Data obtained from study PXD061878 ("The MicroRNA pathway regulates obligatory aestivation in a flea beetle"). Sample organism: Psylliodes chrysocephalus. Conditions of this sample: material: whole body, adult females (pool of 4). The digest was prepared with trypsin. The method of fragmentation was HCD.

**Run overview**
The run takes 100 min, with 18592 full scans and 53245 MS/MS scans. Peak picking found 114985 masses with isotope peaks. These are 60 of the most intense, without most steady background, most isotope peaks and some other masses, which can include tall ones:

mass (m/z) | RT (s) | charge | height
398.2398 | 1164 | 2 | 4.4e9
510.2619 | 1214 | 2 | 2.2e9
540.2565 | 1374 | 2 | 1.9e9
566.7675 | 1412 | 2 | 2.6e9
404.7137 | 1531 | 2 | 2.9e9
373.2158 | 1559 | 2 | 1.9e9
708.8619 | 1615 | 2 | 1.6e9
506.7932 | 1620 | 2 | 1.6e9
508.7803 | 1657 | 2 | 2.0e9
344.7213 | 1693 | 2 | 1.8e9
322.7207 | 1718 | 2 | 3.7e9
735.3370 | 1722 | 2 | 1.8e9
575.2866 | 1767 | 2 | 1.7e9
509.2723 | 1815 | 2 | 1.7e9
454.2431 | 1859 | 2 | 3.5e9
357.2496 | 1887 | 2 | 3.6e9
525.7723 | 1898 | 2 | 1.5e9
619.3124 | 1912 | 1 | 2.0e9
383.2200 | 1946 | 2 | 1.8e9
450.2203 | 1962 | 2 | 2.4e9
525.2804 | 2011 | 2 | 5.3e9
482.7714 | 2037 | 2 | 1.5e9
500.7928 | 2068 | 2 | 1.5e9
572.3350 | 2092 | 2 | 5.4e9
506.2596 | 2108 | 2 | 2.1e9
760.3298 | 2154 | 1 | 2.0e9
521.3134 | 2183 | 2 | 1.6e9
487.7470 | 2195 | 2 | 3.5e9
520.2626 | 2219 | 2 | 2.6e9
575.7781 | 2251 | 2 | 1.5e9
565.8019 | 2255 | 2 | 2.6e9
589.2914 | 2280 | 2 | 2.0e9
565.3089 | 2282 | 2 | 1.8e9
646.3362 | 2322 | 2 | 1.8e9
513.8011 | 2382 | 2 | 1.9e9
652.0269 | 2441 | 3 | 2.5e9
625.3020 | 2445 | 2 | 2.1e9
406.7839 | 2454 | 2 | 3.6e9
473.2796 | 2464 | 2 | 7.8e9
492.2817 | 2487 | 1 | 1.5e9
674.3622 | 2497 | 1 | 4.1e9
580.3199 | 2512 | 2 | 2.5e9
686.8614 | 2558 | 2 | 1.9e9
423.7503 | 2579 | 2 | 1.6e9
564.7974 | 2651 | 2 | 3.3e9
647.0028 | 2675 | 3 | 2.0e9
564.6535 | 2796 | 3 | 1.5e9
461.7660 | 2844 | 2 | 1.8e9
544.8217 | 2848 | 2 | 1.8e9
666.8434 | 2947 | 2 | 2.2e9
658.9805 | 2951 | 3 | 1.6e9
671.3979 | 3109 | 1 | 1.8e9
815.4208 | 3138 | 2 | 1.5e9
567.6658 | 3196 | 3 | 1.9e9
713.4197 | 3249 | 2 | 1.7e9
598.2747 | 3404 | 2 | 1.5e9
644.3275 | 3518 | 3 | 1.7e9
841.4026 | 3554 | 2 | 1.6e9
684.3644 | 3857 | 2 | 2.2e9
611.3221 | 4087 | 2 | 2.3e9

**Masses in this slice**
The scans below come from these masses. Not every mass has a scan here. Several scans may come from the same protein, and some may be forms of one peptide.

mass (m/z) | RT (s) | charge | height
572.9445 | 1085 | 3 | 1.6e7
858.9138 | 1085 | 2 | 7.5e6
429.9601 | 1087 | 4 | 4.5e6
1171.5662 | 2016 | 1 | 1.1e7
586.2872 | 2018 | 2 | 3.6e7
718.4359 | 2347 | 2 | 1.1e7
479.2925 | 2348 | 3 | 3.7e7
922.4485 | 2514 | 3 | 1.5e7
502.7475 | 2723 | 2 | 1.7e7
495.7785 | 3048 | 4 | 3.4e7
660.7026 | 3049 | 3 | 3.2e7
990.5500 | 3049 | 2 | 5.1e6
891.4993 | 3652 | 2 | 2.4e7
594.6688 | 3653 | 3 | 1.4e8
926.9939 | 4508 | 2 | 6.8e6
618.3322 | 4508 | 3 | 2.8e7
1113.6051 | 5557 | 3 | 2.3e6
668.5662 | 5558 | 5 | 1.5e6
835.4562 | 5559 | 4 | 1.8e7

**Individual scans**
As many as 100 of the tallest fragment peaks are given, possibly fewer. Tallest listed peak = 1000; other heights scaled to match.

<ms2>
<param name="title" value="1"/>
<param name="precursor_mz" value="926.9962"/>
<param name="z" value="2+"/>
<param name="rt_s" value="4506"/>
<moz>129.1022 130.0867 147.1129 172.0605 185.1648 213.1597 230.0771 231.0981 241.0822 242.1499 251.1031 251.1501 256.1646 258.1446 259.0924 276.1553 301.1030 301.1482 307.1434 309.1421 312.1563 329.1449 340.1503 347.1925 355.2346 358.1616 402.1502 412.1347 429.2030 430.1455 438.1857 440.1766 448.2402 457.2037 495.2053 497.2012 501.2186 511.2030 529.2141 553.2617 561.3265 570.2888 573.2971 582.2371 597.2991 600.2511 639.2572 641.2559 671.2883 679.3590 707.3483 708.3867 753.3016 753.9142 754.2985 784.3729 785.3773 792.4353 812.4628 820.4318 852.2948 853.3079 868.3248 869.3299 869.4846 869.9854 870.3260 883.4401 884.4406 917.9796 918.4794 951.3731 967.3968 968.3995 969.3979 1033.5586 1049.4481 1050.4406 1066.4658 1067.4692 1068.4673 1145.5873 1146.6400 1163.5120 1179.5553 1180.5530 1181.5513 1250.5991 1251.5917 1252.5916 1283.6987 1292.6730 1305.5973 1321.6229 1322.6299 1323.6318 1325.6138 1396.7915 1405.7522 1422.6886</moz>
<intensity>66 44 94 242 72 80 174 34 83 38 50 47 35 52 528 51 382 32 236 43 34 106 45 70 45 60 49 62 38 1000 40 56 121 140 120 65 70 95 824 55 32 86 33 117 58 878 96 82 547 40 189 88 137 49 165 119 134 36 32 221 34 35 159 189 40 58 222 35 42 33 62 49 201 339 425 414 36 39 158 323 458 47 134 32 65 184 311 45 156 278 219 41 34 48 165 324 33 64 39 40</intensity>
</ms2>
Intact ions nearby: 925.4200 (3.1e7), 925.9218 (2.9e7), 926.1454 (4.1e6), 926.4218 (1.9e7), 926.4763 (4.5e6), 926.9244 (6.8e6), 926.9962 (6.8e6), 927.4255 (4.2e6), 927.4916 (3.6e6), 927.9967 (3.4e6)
Candidate peptides:
1. NN[Deamidated]VQIHLPLDFITAEK (confidence 55%)
2. N[Deamidated]NVQIHLPLDFITAEK (confidence 45%)
Source protein: Phosphoglycerate kinase (PSYICH_LOCUS11783, A0A9P0D9P9)
Peak annotations for the first candidate: 147.1129 (y(1)+ +K) | 276.1553 (y(2)+ +E) | 347.1925 (y(3)+ +A) | 448.2402 (y(4)+ +T) | 561.3265 (y(5)+ +I) | 708.3867 (y(6)+ +F) | 1033.5586 (y(9)+ +PLD) | 1146.6400 (y(10)+ +L) | 1283.6987 (y(11)+ +H) | 1396.7915 (y(12)+ +I) | 812.4628 (y(14)++ +VQ) | 230.0771 (b(2)+ +NN[Deamidated]) | 329.1449 (b(3)+ +V) | 457.2037 (b(4)+ +Q) | 570.2888 (b(5)+ +I) | 707.3483 (b(6)+ +H) | 820.4318 (b(7)+ +L) | 1145.5873 (b(10)+ +PLD) | 573.2971 (b(10)++) | 1292.6730 (b(11)+ +F) | 1405.7522 (b(12)+ +I) | 129.1022 (y(1)-H2O+) | 130.0867 (y(1)-NH3+) | 258.1446 (y(2)-H2O+) | 440.1766 (b(4)-NH3+) | 553.2617 (b(5)-NH3+) | 301.1482 (a(3)+) | 792.4353 (a(7)+) | 917.9796 (precursor-H2O++) | 918.4794 (precursor-NH3++)

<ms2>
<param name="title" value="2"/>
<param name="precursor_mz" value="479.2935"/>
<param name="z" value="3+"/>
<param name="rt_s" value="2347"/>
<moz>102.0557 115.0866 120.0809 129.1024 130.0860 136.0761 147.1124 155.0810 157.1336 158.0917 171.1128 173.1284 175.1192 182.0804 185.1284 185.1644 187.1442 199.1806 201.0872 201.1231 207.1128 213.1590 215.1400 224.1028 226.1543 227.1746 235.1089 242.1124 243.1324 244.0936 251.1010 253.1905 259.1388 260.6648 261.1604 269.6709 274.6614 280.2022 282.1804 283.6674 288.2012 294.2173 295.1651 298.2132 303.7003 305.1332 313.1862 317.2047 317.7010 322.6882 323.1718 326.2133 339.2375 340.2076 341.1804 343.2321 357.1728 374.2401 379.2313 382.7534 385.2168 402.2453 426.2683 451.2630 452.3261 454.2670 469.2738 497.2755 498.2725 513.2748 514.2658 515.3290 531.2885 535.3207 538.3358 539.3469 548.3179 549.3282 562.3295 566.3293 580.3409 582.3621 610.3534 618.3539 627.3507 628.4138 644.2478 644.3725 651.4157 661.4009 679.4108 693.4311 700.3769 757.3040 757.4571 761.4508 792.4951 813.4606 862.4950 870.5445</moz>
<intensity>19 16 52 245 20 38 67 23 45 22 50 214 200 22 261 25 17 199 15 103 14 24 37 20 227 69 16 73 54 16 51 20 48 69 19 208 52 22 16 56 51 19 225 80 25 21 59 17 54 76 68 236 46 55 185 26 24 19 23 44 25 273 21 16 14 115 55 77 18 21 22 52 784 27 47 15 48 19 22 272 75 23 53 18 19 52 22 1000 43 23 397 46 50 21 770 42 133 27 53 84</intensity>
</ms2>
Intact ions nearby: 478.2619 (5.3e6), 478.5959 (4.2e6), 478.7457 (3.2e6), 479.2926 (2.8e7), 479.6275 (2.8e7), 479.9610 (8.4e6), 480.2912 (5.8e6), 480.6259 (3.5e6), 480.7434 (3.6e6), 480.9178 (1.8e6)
Candidate peptides:
1. PKPGSVILLENLR (confidence 99%)
Source protein: Phosphoglycerate kinase (PSYICH_LOCUS11783, A0A9P0D9P9)
Peak annotations: 175.1192 (y(1)+ +R) | 288.2012 (y(2)+ +L) | 402.2453 (y(3)+ +N) | 531.2885 (y(4)+ +E) | 644.3725 (y(5)+ +L) | 322.6882 (y(5)++) | 757.4571 (y(6)+ +L) | 379.2313 (y(6)++) | 870.5445 (y(7)+ +I) | 226.1543 (b(2)+ +PK) | 566.3293 (b(6)+) | 283.6674 (b(6)++) | 679.4108 (b(7)+ +I) | 340.2076 (b(7)++) | 792.4951 (b(8)+ +L) | 158.0917 (y(1)-NH3+) | 385.2168 (y(3)-NH3+) | 513.2748 (y(4)-H2O+) | 514.2658 (y(4)-NH3+) | 627.3507 (y(5)-NH3+) | 548.3179 (b(6)-H2O+) | 274.6614 (b(6)-H2O++) | 661.4009 (b(7)-H2O+) | 538.3358 (a(6)+) | 651.4157 (a(7)+) | 155.0810 (internal PG) | 185.1644 (internal VI-CO) | 199.1806 (internal IL-CO) | 213.1590 (internal VI) | 215.1400 (internal LE-CO) | 224.1028 (internal PGS-H2O) | 227.1746 (internal IL) | 242.1124 (internal PGS) | 243.1324 (internal LE) | 244.0936 (internal EN) | 341.1804 (internal PGSV) | 454.2670 (internal PGSVI) | 102.0557 (imm(E))

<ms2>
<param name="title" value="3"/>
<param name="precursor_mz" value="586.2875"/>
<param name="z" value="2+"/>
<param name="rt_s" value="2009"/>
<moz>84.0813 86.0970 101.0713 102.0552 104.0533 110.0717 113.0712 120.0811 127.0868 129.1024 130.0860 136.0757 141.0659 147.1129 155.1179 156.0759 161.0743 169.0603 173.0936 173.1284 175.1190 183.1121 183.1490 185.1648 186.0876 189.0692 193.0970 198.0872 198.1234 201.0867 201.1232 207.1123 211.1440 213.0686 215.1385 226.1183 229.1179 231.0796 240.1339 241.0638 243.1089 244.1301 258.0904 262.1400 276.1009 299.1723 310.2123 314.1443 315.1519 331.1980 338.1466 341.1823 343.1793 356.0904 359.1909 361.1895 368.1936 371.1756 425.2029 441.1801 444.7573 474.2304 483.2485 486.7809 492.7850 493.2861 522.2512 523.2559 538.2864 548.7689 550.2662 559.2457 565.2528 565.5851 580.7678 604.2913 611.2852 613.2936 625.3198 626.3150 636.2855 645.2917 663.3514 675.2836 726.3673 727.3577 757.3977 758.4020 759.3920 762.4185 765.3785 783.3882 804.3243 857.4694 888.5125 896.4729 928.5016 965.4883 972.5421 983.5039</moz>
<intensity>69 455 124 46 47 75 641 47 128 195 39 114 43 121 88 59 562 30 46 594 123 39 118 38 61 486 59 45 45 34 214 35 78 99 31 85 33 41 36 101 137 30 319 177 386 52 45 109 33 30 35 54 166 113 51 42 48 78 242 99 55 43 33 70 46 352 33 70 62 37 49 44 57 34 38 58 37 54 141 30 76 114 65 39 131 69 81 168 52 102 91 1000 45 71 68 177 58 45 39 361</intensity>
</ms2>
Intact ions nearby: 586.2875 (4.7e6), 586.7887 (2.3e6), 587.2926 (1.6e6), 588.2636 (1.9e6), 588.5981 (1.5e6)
Candidate peptides:
1. GMSIGTSLYDK (confidence 99%)
Source protein: Phosphoglycerate kinase (PSYICH_LOCUS11783, A0A9P0D9P9)
Peak annotations: 147.1129 (y(1)+ +K) | 262.1400 (y(2)+ +D) | 425.2029 (y(3)+ +Y) | 538.2864 (y(4)+ +L) | 625.3198 (y(5)+ +S) | 726.3673 (y(6)+ +T) | 783.3882 (y(7)+ +G) | 896.4729 (y(8)+ +I) | 983.5039 (y(9)+ +S) | 189.0692 (b(2)+ +GM) | 276.1009 (b(3)+ +S) | 129.1024 (y(1)-H2O+) | 130.0860 (y(1)-NH3+) | 244.1301 (y(2)-H2O+) | 765.3785 (y(7)-H2O+) | 965.4883 (y(9)-H2O+) | 483.2485 (y(9)-H2O++) | 548.7689 (y(10)-H2O++) | 258.0904 (b(3)-H2O+) | 371.1756 (b(4)-H2O+) | 161.0743 (a(2)+) | 173.1284 (internal SI-CO) | 183.1121 (internal SI-H2O) | 201.1232 (internal SI) | 359.1909 (internal SIGT) | 84.0813 (imm(K-NH3)) | 86.0970 (imm(L/I)) | 104.0533 (imm(M)) | 136.0757 (imm(Y))

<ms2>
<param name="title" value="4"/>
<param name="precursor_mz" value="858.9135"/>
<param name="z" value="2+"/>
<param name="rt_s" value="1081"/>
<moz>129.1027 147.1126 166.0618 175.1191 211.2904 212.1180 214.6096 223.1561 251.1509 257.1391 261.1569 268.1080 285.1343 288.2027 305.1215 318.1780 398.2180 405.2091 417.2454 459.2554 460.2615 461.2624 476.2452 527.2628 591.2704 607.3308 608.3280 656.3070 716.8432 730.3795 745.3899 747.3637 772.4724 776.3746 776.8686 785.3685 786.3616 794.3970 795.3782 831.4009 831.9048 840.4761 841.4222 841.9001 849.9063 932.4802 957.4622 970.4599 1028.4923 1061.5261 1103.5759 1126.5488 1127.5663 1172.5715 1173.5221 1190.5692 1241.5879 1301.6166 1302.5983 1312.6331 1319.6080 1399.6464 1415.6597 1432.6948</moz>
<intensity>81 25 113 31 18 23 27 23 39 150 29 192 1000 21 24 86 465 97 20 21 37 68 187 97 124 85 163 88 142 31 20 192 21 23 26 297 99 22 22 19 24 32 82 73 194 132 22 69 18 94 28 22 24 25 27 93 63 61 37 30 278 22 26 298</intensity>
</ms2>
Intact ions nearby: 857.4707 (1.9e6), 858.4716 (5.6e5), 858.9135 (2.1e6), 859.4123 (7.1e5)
Candidate peptides:
1. FHIEEEGKGVDASGNK (confidence 99%)
Source protein: Phosphoglycerate kinase (PSYICH_LOCUS11783, A0A9P0D9P9)
Peak annotations: 147.1126 (y(1)+ +K) | 261.1569 (y(2)+ +N) | 318.1780 (y(3)+ +G) | 405.2091 (y(4)+ +S) | 476.2452 (y(5)+ +A) | 591.2704 (y(6)+ +D) | 747.3637 (y(8)+ +GV) | 932.4802 (y(10)+ +GK) | 1061.5261 (y(11)+ +E) | 1190.5692 (y(12)+ +E) | 1319.6080 (y(13)+ +E) | 1432.6948 (y(14)+ +I) | 716.8432 (y(14)++) | 785.3685 (y(15)++ +H) | 285.1343 (b(2)+ +FH) | 398.2180 (b(3)+ +I) | 527.2628 (b(4)+ +E) | 656.3070 (b(5)+ +E) | 970.4599 (b(8)+ +EGK) | 1126.5488 (b(10)+ +GV) | 1241.5879 (b(11)+ +D) | 1312.6331 (b(12)+ +A) | 1399.6464 (b(13)+ +S) | 129.1027 (y(1)-H2O+) | 1172.5715 (y(12)-H2O+) | 1173.5221 (y(12)-NH3+) | 1301.6166 (y(13)-H2O+) | 1302.5983 (y(13)-NH3+) | 1415.6597 (y(14)-NH3+) | 776.3746 (y(15)-H2O++) | 776.8686 (b(15)-H2O++) | 257.1391 (a(2)+) | 849.9063 (precursor-H2O++) | 223.1561 (internal HI-CO) | 251.1509 (internal HI)

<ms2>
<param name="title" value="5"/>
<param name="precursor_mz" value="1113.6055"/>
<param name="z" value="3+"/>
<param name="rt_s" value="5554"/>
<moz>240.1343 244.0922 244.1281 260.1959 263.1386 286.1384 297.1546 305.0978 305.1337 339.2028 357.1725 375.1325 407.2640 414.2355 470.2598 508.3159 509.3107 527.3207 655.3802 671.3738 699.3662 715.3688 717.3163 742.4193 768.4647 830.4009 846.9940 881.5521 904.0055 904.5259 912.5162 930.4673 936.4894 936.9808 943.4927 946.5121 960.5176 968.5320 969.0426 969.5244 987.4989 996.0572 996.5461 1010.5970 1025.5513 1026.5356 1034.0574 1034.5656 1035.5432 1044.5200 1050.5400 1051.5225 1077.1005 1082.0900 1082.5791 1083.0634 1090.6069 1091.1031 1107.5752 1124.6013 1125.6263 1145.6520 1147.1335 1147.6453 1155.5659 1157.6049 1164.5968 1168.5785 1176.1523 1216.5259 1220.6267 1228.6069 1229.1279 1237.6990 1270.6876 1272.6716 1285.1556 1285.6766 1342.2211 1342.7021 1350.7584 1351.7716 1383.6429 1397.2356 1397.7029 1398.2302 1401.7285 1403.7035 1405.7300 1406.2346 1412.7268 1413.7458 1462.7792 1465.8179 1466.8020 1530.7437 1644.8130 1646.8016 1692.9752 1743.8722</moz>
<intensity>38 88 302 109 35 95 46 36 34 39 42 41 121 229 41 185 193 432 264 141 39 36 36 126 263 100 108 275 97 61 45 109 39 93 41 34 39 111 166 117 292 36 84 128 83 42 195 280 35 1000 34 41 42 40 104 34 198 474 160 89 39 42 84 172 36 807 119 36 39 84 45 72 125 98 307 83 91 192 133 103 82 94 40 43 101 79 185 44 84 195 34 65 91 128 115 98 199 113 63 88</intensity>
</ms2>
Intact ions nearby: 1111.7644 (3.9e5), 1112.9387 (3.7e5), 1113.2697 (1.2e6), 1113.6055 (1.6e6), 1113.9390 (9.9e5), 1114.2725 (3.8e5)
Candidate peptides:
1. VADKIQLIENLLDKVNEMIIGGGMAYTFLK picked at isotope +2 (confidence 90%)
2. VADKIQLIEN[Deamidated]LLDKVNEMIIGGGMAYTFLK picked at isotope +1 (confidence 5%)
Source protein: Phosphoglycerate kinase (PSYICH_LOCUS11783, A0A9P0D9P9)
Peak annotations for the first candidate: 260.1959 (y(2)+ +LK) | 407.2640 (y(3)+ +F) | 508.3159 (y(4)+ +T) | 671.3738 (y(5)+ +Y) | 742.4193 (y(6)+ +A) | 930.4673 (y(8)+ +GM) | 987.4989 (y(9)+ +G) | 1044.5200 (y(10)+ +G) | 1157.6049 (y(11)+ +I) | 1270.6876 (y(12)+ +I) | 1401.7285 (y(13)+ +M) | 1530.7437 (y(14)+ +E) | 1644.8130 (y(15)+ +N) | 1743.8722 (y(16)+ +V) | 936.4894 (y(17)++ +K) | 1050.5400 (y(19)++ +LD) | 1285.1556 (y(23)++) | 1405.7300 (y(25)++ +QL) | 286.1384 (b(3)+ +VAD) | 414.2355 (b(4)+ +K) | 527.3207 (b(5)+ +I) | 655.3802 (b(6)+ +Q) | 768.4647 (b(7)+ +L) | 881.5521 (b(8)+ +I) | 1010.5970 (b(9)+ +E) | 1237.6990 (b(11)+ +NL) | 1465.8179 (b(13)+ +LD) | 1692.9752 (b(15)+ +KV) | 846.9940 (b(15)++) | 904.0055 (b(16)++ +N) | 968.5320 (b(17)++ +E) | 1034.0574 (b(18)++ +M) | 1090.6069 (b(19)++ +I) | 1147.1335 (b(20)++ +I) | 1397.2356 (y(25)-NH3++) | 509.3107 (b(5)-H2O+) | 1025.5513 (b(18)-NH3++) | 1082.0900 (b(19)-NH3++) | 1406.2346 (b(26)-H2O++) | 244.0922 (internal EN) | 244.1281 (internal DK) | 357.1725 (internal IEN) | 375.1325 (internal NEM) | 470.2598 (internal LIEN) | 1034.5656 (b(18)++ iso1) | 1091.1031 (b(19)++ iso1) | 1147.6453 (b(20)++ iso1)

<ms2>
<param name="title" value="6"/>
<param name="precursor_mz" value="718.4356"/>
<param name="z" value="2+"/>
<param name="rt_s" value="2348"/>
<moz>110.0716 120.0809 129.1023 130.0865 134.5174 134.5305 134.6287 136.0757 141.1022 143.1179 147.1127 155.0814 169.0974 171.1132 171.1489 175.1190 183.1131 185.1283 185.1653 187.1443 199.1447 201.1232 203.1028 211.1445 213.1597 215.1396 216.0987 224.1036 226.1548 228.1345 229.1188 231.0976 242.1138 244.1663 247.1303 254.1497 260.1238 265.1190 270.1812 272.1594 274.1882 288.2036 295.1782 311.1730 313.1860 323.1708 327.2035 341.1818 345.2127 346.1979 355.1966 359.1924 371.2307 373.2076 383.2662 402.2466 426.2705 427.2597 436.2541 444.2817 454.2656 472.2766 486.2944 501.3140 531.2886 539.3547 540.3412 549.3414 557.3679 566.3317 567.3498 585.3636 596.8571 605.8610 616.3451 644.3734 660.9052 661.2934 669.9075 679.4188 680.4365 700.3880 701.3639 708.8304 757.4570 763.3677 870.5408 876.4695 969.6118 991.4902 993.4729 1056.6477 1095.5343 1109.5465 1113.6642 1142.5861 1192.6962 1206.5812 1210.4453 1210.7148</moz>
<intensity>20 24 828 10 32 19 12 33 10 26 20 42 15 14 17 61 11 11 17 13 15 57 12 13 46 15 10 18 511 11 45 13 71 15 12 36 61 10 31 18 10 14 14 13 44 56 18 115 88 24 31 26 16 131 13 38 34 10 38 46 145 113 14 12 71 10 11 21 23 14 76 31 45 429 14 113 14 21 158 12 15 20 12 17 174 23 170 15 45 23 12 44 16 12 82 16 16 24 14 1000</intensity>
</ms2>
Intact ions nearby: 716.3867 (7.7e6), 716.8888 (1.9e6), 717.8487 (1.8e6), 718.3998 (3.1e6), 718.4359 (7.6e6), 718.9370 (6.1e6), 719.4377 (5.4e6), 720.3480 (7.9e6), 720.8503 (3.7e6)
Same neutral mass as scan 2, in a different charge state and at about the same time. Recurring here: scan 2's b(7)+, y(1)+, y(2)+, y(3)+, y(4)+, y(5)+, y(6)+ and y(7)+.
Candidate peptides:
1. PKPGSVILLENLR (confidence 99%)
Source protein: Phosphoglycerate kinase (PSYICH_LOCUS11783, A0A9P0D9P9)
Peak annotations: 175.1190 (y(1)+ +R) | 288.2036 (y(2)+ +L) | 402.2466 (y(3)+ +N) | 531.2886 (y(4)+ +E) | 644.3734 (y(5)+ +L) | 757.4570 (y(6)+ +L) | 870.5408 (y(7)+ +I) | 969.6118 (y(8)+ +V) | 1056.6477 (y(9)+ +S) | 1113.6642 (y(10)+ +G) | 1210.7148 (y(11)+ +P) | 605.8610 (y(11)++) | 669.9075 (y(12)++ +K) | 226.1548 (b(2)+ +PK) | 566.3317 (b(6)+) | 679.4188 (b(7)+ +I) | 427.2597 (y(7)-NH3++) | 1192.6962 (y(11)-H2O+) | 596.8571 (y(11)-H2O++) | 660.9052 (y(12)-H2O++) | 155.0814 (internal PG) | 185.1653 (internal VI-CO) | 213.1597 (internal VI) | 224.1036 (internal PGS-H2O) | 228.1345 (internal NL) | 242.1138 (internal PGS) | 341.1818 (internal PGSV) | 454.2656 (internal PGSVI) | 567.3498 (internal PGSVIL)

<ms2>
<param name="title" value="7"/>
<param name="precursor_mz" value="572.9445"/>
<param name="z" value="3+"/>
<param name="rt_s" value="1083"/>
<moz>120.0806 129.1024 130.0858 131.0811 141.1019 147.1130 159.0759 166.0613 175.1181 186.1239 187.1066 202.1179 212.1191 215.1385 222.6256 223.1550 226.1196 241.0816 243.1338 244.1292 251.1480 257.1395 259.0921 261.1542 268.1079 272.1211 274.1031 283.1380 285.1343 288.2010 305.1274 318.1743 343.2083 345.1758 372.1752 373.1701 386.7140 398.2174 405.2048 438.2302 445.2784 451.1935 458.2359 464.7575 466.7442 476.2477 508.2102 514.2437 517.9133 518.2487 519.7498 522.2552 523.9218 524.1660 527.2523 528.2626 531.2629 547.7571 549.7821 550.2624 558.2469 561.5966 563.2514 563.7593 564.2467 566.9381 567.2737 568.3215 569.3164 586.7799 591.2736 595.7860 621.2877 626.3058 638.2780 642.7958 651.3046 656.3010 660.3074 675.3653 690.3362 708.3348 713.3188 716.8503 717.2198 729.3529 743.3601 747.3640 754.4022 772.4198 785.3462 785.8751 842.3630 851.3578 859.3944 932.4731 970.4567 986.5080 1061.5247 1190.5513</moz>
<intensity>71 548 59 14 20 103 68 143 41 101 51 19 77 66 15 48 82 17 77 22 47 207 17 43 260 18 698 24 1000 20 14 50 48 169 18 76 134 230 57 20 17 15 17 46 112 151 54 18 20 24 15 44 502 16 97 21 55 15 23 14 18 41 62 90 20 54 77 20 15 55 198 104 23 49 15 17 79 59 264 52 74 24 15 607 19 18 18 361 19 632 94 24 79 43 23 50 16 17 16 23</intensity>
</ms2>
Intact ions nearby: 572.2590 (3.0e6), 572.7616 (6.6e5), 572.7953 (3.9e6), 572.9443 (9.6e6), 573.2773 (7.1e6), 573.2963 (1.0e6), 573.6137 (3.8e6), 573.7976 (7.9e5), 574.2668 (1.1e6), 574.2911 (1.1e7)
The same neutral mass as scan 4, at another charge and at about the same time. Shared peaks include scan 4's y(4)+, y(5)+, y(6)+, y(8)+, y(10)+, y(11)+, y(12)+ and y(14)++.
Candidate peptides:
1. FHIEEEGKGVDASGNK (confidence 99%)
Source protein: Phosphoglycerate kinase (PSYICH_LOCUS11783, A0A9P0D9P9)
Peak annotations: 147.1130 (y(1)+ +K) | 261.1542 (y(2)+ +N) | 131.0811 (y(2)++) | 318.1743 (y(3)+ +G) | 405.2048 (y(4)+ +S) | 476.2477 (y(5)+ +A) | 591.2736 (y(6)+ +D) | 690.3362 (y(7)+ +V) | 747.3640 (y(8)+ +G) | 438.2302 (y(9)++ +K) | 932.4731 (y(10)+ +G) | 466.7442 (y(10)++) | 1061.5247 (y(11)+ +E) | 531.2629 (y(11)++) | 1190.5513 (y(12)+ +E) | 595.7860 (y(12)++) | 660.3074 (y(13)++ +E) | 716.8503 (y(14)++ +I) | 523.9218 (y(15)+++ +H) | 285.1343 (b(2)+ +FH) | 398.2174 (b(3)+ +I) | 527.2523 (b(4)+ +E) | 656.3010 (b(5)+ +E) | 785.3462 (b(6)+ +E) | 842.3630 (b(7)+ +G) | 970.4567 (b(8)+ +K) | 514.2437 (b(9)++ +G) | 621.2877 (b(11)++ +VD) | 785.8751 (b(15)++) | 129.1024 (y(1)-H2O+) | 130.0858 (y(1)-NH3+) | 244.1292 (y(2)-NH3+) | 458.2359 (y(5)-H2O+) | 729.3529 (y(8)-H2O+) | 522.2552 (y(11)-H2O++) | 586.7799 (y(12)-H2O++) | 651.3046 (y(13)-H2O++) | 708.3348 (y(14)-NH3++) | 257.1395 (a(2)+) | 566.9381 (precursor-H2O+++) | 567.2737 (precursor-NH3+++) | 159.0759 (internal AS) | 186.1239 (internal GK) | 215.1385 (internal IE-CO) | 223.1550 (internal HI-CO) | 241.0816 (internal EE-H2O) | 243.1338 (internal IE) | 251.1480 (internal HI) | 259.0921 (internal EE) | 272.1211 (internal GVD) | 274.1031 (internal DAS) | 372.1752 (internal IEE) | 373.1701 (internal VDAS) | 120.0806 (imm(F))

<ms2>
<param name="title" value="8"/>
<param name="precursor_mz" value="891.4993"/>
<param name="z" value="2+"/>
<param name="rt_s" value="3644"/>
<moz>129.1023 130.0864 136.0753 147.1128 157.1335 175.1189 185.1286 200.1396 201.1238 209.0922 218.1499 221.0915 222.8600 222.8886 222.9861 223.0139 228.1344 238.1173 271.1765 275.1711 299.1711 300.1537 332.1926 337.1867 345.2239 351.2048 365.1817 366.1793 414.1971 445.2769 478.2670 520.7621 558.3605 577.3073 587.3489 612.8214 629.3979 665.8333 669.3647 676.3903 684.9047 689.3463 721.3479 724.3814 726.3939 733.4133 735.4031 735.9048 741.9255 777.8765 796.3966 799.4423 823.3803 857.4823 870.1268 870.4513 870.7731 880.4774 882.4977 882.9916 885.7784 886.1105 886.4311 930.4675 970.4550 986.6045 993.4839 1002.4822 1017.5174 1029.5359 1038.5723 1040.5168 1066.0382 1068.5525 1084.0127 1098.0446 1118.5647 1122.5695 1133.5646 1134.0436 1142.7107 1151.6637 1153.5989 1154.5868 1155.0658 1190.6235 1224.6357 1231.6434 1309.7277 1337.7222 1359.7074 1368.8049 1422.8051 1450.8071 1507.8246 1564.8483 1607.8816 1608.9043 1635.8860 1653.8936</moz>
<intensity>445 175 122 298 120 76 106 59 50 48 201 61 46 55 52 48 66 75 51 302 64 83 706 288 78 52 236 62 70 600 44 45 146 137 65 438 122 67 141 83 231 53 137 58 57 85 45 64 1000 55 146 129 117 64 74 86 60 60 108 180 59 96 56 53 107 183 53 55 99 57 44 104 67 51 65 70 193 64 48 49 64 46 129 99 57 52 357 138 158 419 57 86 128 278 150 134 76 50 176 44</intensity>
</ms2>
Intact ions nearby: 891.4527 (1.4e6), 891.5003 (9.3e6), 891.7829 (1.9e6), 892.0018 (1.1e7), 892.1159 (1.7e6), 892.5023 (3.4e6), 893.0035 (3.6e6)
Candidate peptides:
1. ALDNPERPFLAILGGAK (confidence 99%)
Source protein: Phosphoglycerate kinase (PSYICH_LOCUS11783, A0A9P0D9P9)
Peak annotations: 147.1128 (y(1)+ +K) | 218.1499 (y(2)+ +A) | 275.1711 (y(3)+ +G) | 332.1926 (y(4)+ +G) | 445.2769 (y(5)+ +L) | 558.3605 (y(6)+ +I) | 629.3979 (y(7)+ +A) | 986.6045 (y(10)+ +PFL) | 1142.7107 (y(11)+ +R) | 1368.8049 (y(13)+ +PE) | 684.9047 (y(13)++) | 741.9255 (y(14)++ +N) | 799.4423 (y(15)++ +D) | 185.1286 (b(2)+ +AL) | 300.1537 (b(3)+ +D) | 414.1971 (b(4)+ +N) | 796.3966 (b(7)+ +PER) | 1040.5168 (b(9)+ +PF) | 520.7621 (b(9)++) | 1153.5989 (b(10)+ +L) | 577.3073 (b(10)++) | 1224.6357 (b(11)+ +A) | 612.8214 (b(11)++) | 1337.7222 (b(12)+ +I) | 669.3647 (b(12)++) | 1450.8071 (b(13)+ +L) | 1507.8246 (b(14)+ +G) | 1564.8483 (b(15)+ +G) | 1635.8860 (b(16)+ +A) | 129.1023 (y(1)-H2O+) | 130.0864 (y(1)-NH3+) | 200.1396 (y(2)-H2O+) | 201.1238 (y(2)-NH3+) | 676.3903 (y(13)-NH3++) | 733.4133 (y(14)-NH3++) | 157.1335 (a(2)+) | 1309.7277 (a(12)+) | 1422.8051 (a(13)+) | 1607.8816 (a(16)+) | 882.4977 (precursor-H2O++) | 882.9916 (precursor-NH3++) | 228.1344 (internal LGG) | 299.1711 (internal LGGA)

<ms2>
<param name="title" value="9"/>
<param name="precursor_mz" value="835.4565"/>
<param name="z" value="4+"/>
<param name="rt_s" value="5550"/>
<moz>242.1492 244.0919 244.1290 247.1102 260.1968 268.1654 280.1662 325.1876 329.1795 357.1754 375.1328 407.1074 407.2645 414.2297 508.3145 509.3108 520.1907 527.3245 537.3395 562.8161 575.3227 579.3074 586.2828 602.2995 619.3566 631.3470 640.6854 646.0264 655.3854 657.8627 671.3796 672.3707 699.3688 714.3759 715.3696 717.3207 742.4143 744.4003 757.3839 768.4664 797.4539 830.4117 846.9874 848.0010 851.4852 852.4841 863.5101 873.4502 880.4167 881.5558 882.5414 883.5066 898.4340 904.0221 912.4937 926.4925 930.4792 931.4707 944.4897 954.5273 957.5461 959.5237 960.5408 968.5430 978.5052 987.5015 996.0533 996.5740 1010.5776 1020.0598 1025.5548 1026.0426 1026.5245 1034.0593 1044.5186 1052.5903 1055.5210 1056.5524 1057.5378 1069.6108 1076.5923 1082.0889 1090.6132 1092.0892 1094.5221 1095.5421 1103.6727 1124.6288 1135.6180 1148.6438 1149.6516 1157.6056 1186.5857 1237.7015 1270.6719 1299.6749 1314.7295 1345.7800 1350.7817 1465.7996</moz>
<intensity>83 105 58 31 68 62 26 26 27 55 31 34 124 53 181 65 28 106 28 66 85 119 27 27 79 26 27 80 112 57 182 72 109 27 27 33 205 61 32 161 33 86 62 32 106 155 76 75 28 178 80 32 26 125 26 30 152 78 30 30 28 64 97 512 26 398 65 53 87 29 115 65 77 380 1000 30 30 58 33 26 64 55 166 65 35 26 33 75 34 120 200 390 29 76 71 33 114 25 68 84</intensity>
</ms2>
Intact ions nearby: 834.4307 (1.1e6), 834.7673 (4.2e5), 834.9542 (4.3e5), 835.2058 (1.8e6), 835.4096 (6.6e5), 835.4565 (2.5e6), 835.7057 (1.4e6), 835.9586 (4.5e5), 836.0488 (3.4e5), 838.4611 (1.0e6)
Candidate peptides:
1. VADKIQLIENLLDKVNEMIIGGGMAYTFLK picked at isotope +2 (confidence 99%)
Source protein: Phosphoglycerate kinase (PSYICH_LOCUS11783, A0A9P0D9P9)
Peak annotations: 260.1968 (y(2)+ +LK) | 407.2645 (y(3)+ +F) | 508.3145 (y(4)+ +T) | 671.3796 (y(5)+ +Y) | 742.4143 (y(6)+ +A) | 873.4502 (y(7)+ +M) | 930.4792 (y(8)+ +G) | 987.5015 (y(9)+ +G) | 1044.5186 (y(10)+ +G) | 1157.6056 (y(11)+ +I) | 579.3074 (y(11)++) | 1270.6719 (y(12)+ +I) | 414.2297 (b(4)+) | 527.3245 (b(5)+ +I) | 655.3854 (b(6)+ +Q) | 768.4664 (b(7)+ +L) | 881.5558 (b(8)+ +I) | 1010.5776 (b(9)+ +E) | 1124.6288 (b(10)+ +N) | 562.8161 (b(10)++) | 1237.7015 (b(11)+ +L) | 619.3566 (b(11)++) | 1350.7817 (b(12)+ +L) | 1465.7996 (b(13)+ +D) | 797.4539 (b(14)++ +K) | 846.9874 (b(15)++ +V) | 904.0221 (b(16)++ +N) | 968.5430 (b(17)++ +E) | 646.0264 (b(17)+++) | 1034.0593 (b(18)++ +M) | 1090.6132 (b(19)++ +I) | 1026.5245 (b(28)+++) | 757.3839 (y(14)-NH3++) | 509.3108 (b(5)-H2O+) | 959.5237 (b(17)-H2O++) | 1025.5548 (b(18)-NH3++) | 1082.0889 (b(19)-NH3++) | 242.1492 (internal IQ) | 244.0919 (internal EN) | 244.1290 (internal DK) | 357.1754 (internal IEN) | 375.1328 (internal NEM)

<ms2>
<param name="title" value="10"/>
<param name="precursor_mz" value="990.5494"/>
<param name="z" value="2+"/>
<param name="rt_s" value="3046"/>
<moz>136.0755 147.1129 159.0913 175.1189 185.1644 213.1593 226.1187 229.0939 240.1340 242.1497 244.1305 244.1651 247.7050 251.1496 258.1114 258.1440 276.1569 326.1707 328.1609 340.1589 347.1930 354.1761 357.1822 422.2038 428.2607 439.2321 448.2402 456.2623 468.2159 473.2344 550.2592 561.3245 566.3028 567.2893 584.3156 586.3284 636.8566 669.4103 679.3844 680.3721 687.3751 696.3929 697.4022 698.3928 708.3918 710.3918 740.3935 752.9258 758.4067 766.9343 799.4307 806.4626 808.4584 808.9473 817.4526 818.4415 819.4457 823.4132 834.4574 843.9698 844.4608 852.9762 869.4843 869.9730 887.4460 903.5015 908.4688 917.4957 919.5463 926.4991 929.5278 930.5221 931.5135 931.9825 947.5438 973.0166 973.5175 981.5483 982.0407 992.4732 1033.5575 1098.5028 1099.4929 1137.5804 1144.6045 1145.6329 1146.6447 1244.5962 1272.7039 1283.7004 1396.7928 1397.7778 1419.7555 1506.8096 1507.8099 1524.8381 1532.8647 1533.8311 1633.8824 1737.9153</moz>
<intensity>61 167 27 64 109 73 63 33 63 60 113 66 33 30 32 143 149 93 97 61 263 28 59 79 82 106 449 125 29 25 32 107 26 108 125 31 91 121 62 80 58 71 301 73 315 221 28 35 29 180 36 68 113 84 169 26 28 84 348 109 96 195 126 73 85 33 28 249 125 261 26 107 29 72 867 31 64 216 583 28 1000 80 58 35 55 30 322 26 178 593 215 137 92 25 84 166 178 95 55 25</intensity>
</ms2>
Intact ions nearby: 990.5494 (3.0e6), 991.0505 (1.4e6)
Candidate peptides:
1. KNNVQIHLPLDFITAEK (confidence 99%)
Source protein: Phosphoglycerate kinase (PSYICH_LOCUS11783, A0A9P0D9P9)
Peak annotations: 147.1129 (y(1)+ +K) | 276.1569 (y(2)+ +E) | 347.1930 (y(3)+ +A) | 448.2402 (y(4)+ +T) | 561.3245 (y(5)+ +I) | 708.3918 (y(6)+ +F) | 823.4132 (y(7)+ +D) | 1033.5575 (y(9)+ +PL) | 1146.6447 (y(10)+ +L) | 1283.7004 (y(11)+ +H) | 1396.7928 (y(12)+ +I) | 1524.8381 (y(13)+ +Q) | 869.4843 (y(15)++ +NV) | 926.4991 (y(16)++ +N) | 456.2623 (b(4)+) | 584.3156 (b(5)+ +Q) | 697.4022 (b(6)+ +I) | 834.4574 (b(7)+ +H) | 947.5438 (b(8)+ +L) | 1272.7039 (b(11)+ +PLD) | 636.8566 (b(11)++) | 710.3918 (b(12)++ +F) | 1532.8647 (b(13)+ +I) | 766.9343 (b(13)++) | 817.4526 (b(14)++ +T) | 852.9762 (b(15)++ +A) | 917.4957 (b(16)++ +E) | 258.1440 (y(2)-H2O+) | 1507.8099 (y(13)-NH3+) | 226.1187 (b(2)-NH3+) | 340.1589 (b(3)-NH3+) | 439.2321 (b(4)-NH3+) | 566.3028 (b(5)-H2O+) | 567.2893 (b(5)-NH3+) | 679.3844 (b(6)-H2O+) | 680.3721 (b(6)-NH3+) | 929.5278 (b(8)-H2O+) | 930.5221 (b(8)-NH3+) | 808.4584 (b(14)-H2O++) | 808.9473 (b(14)-NH3++) | 843.9698 (b(15)-H2O++) | 844.4608 (b(15)-NH3++) | 428.2607 (a(4)+) | 806.4626 (a(7)+) | 919.5463 (a(8)+) | 981.5483 (precursor-H2O++) | 982.0407 (precursor-NH3++) | 229.0939 (internal NN) | 242.1497 (internal QI) | 251.1496 (internal IH) | 326.1707 (internal PLD) | 328.1609 (internal NNV) | 586.3284 (internal PLDFI) | 687.3751 (internal PLDFIT)

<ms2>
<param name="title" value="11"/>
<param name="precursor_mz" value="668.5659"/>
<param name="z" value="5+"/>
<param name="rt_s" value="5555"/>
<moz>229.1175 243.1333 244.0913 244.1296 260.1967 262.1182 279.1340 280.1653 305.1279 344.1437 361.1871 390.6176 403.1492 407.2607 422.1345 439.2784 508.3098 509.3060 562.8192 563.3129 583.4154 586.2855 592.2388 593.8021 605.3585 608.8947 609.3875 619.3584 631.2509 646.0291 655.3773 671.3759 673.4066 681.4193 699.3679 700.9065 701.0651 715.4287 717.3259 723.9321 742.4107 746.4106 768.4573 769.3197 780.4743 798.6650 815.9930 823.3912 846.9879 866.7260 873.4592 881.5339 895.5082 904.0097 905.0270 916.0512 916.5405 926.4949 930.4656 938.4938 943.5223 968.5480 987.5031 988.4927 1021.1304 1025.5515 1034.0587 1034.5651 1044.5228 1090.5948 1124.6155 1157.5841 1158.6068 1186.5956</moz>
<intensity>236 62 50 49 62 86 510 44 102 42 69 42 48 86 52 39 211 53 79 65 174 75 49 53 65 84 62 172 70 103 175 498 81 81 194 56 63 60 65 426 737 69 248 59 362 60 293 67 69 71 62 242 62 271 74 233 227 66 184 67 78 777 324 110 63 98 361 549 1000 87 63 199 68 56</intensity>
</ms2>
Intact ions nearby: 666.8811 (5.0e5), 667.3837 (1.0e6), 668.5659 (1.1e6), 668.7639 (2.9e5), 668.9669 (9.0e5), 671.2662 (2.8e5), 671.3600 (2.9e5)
Candidate peptides:
1. VADKIQLIENLLDKVNEMIIGGGMAYTFLK picked at isotope +2 (confidence 99%)
Source protein: Phosphoglycerate kinase (PSYICH_LOCUS11783, A0A9P0D9P9)
Peak annotations: 260.1967 (y(2)+ +LK) | 407.2607 (y(3)+ +F) | 508.3098 (y(4)+ +T) | 671.3759 (y(5)+ +Y) | 742.4107 (y(6)+ +A) | 873.4592 (y(7)+ +M) | 930.4656 (y(8)+ +G) | 987.5031 (y(9)+ +G) | 1044.5228 (y(10)+ +G) | 1157.5841 (y(11)+ +I) | 655.3773 (b(6)+) | 768.4573 (b(7)+ +L) | 881.5339 (b(8)+ +I) | 1124.6155 (b(10)+ +EN) | 562.8192 (b(10)++) | 619.3584 (b(11)++ +L) | 846.9879 (b(15)++) | 904.0097 (b(16)++ +N) | 968.5480 (b(17)++ +E) | 646.0291 (b(17)+++) | 1034.0587 (b(18)++ +M) | 1090.5948 (b(19)++ +I) | 509.3060 (b(5)-H2O+) | 895.5082 (b(16)-NH3++) | 1025.5515 (b(18)-NH3++) | 229.1175 (internal LD) | 243.1333 (internal IE) | 244.0913 (internal EN) | 244.1296 (internal DK) | 1034.5651 (b(18)++ iso1)

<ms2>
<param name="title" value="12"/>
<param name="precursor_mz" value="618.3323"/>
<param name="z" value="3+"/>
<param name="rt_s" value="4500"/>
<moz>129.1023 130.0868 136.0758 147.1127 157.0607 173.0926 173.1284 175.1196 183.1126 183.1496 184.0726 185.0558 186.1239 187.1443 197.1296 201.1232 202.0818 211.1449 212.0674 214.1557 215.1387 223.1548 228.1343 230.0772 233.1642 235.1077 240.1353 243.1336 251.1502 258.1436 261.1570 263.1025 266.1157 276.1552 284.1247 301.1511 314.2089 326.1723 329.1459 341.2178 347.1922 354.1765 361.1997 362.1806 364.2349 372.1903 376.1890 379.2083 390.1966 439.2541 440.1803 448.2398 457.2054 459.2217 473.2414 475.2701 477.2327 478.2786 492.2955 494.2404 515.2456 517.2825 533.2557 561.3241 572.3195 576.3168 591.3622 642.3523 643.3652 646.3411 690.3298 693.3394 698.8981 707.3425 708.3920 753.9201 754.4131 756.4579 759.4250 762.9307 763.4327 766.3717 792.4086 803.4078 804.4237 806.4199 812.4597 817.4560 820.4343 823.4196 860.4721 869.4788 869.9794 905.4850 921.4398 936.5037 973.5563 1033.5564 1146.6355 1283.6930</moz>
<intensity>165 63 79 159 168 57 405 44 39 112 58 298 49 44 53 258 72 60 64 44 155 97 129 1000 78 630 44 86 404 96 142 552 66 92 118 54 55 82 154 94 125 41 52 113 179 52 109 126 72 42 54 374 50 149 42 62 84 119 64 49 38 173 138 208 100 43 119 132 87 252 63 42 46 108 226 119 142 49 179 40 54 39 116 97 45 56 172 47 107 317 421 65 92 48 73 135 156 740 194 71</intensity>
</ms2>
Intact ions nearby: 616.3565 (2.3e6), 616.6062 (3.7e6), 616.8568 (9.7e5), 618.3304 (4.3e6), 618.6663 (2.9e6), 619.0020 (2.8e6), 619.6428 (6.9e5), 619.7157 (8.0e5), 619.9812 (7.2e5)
Relative to scan 10, this peptide measures about 127.11 Da lighter. The peaks in common include scan 10's y(3)+, y(4)+, y(5)+, y(6)+, y(7)+, y(9)+, y(10)+ and y(11)+. Moved by the same mass: that scan's b(4)+ to 329.1459 (b(3)+ here), b(5)+ to 457.2054 (b(4)+ here), b(7)+ to 707.3425 (b(6)+ here), b(8)+ to 820.4343 (b(7)+ here).
Candidate peptides:
1. NN[Deamidated]VQIHLPLDFITAEK (confidence 75%)
2. N[Deamidated]NVQIHLPLDFITAEK (confidence 20%)
Source protein: Phosphoglycerate kinase (PSYICH_LOCUS11783, A0A9P0D9P9)
Peak annotations for the first candidate: 147.1127 (y(1)+ +K) | 276.1552 (y(2)+ +E) | 347.1922 (y(3)+ +A) | 448.2398 (y(4)+ +T) | 561.3241 (y(5)+ +I) | 708.3920 (y(6)+ +F) | 823.4196 (y(7)+ +D) | 936.5037 (y(8)+ +L) | 1033.5564 (y(9)+ +P) | 517.2825 (y(9)++) | 1146.6355 (y(10)+ +L) | 1283.6930 (y(11)+ +H) | 642.3523 (y(11)++) | 698.8981 (y(12)++ +I) | 762.9307 (y(13)++ +Q) | 812.4597 (y(14)++ +V) | 869.9794 (y(15)++ +N[Deamidated]) | 230.0772 (b(2)+ +NN[Deamidated]) | 329.1459 (b(3)+ +V) | 457.2054 (b(4)+ +Q) | 707.3425 (b(6)+ +IH) | 354.1765 (b(6)++) | 820.4343 (b(7)+ +L) | 129.1023 (y(1)-H2O+) | 130.0868 (y(1)-NH3+) | 258.1436 (y(2)-H2O+) | 753.9201 (y(13)-H2O++) | 754.4131 (y(13)-NH3++) | 212.0674 (b(2)-H2O+) | 440.1803 (b(4)-NH3+) | 803.4078 (b(7)-NH3+) | 202.0818 (a(2)+) | 301.1511 (a(3)+) | 173.0926 (internal TA) | 183.1496 (internal LP-CO) | 187.1443 (internal IT-CO) | 197.1296 (internal IT-H2O) | 211.1449 (internal LP) | 215.1387 (internal IT) | 223.1548 (internal IH-CO) | 228.1343 (internal VQ) | 235.1077 (internal DF-CO) | 251.1502 (internal IH) | 263.1025 (internal DF) | 326.1723 (internal PLD) | 341.2178 (internal VQI) | 364.2349 (internal IHL) | 376.1890 (internal LDF) | 379.2083 (internal QIH) | 439.2541 (internal LPLD) | 473.2414 (internal PLDF) | 477.2327 (internal DFIT) | 478.2786 (internal VQIH) | 492.2955 (internal QIHL) | 763.4327 (y(13)++ iso1)

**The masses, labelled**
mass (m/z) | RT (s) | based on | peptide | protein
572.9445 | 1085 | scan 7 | FHIEEEGKGVDASGNK | Phosphoglycerate kinase (A0A9P0D9P9)
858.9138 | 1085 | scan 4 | FHIEEEGKGVDASGNK | Phosphoglycerate kinase (A0A9P0D9P9)
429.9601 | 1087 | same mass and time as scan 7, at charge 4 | FHIEEEGKGVDASGNK | Phosphoglycerate kinase (A0A9P0D9P9)
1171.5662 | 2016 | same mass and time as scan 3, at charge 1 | GMSIGTSLYDK | Phosphoglycerate kinase (A0A9P0D9P9)
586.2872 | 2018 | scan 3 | GMSIGTSLYDK | Phosphoglycerate kinase (A0A9P0D9P9)
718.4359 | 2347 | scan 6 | PKPGSVILLENLR | Phosphoglycerate kinase (A0A9P0D9P9)
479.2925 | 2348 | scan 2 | PKPGSVILLENLR | Phosphoglycerate kinase (A0A9P0D9P9)
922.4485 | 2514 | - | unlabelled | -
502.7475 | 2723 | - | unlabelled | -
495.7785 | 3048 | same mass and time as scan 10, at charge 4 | KNNVQIHLPLDFITAEK | Phosphoglycerate kinase (A0A9P0D9P9)
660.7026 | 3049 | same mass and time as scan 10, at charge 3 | KNNVQIHLPLDFITAEK | Phosphoglycerate kinase (A0A9P0D9P9)
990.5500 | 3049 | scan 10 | KNNVQIHLPLDFITAEK | Phosphoglycerate kinase (A0A9P0D9P9)
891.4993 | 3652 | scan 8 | ALDNPERPFLAILGGAK | Phosphoglycerate kinase (A0A9P0D9P9)
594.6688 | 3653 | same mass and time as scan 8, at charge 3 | ALDNPERPFLAILGGAK | Phosphoglycerate kinase (A0A9P0D9P9)
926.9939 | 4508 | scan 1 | NN[Deamidated]VQIHLPLDFITAEK (site uncertain) | Phosphoglycerate kinase (A0A9P0D9P9)
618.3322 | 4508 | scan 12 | NN[Deamidated]VQIHLPLDFITAEK (site uncertain) | Phosphoglycerate kinase (A0A9P0D9P9)
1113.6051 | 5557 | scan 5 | VADKIQLIENLLDKVNEMIIGGGMAYTFLK picked at isotope +2 | Phosphoglycerate kinase (A0A9P0D9P9)
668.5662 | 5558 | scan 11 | VADKIQLIENLLDKVNEMIIGGGMAYTFLK picked at isotope +2 | Phosphoglycerate kinase (A0A9P0D9P9)
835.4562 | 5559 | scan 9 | VADKIQLIENLLDKVNEMIIGGGMAYTFLK picked at isotope +2 | Phosphoglycerate kinase (A0A9P0D9P9)

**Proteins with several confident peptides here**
- Scans 1, 2, 3, 4, 5, 6, 7, 8, 9, 10, 11 and 12: 7 peptides of Phosphoglycerate kinase (PSYICH_LOCUS11783, A0A9P0D9P9). These scans cover residues 138-166, 227-273, 277-287 and 302-318 of its 444 residues.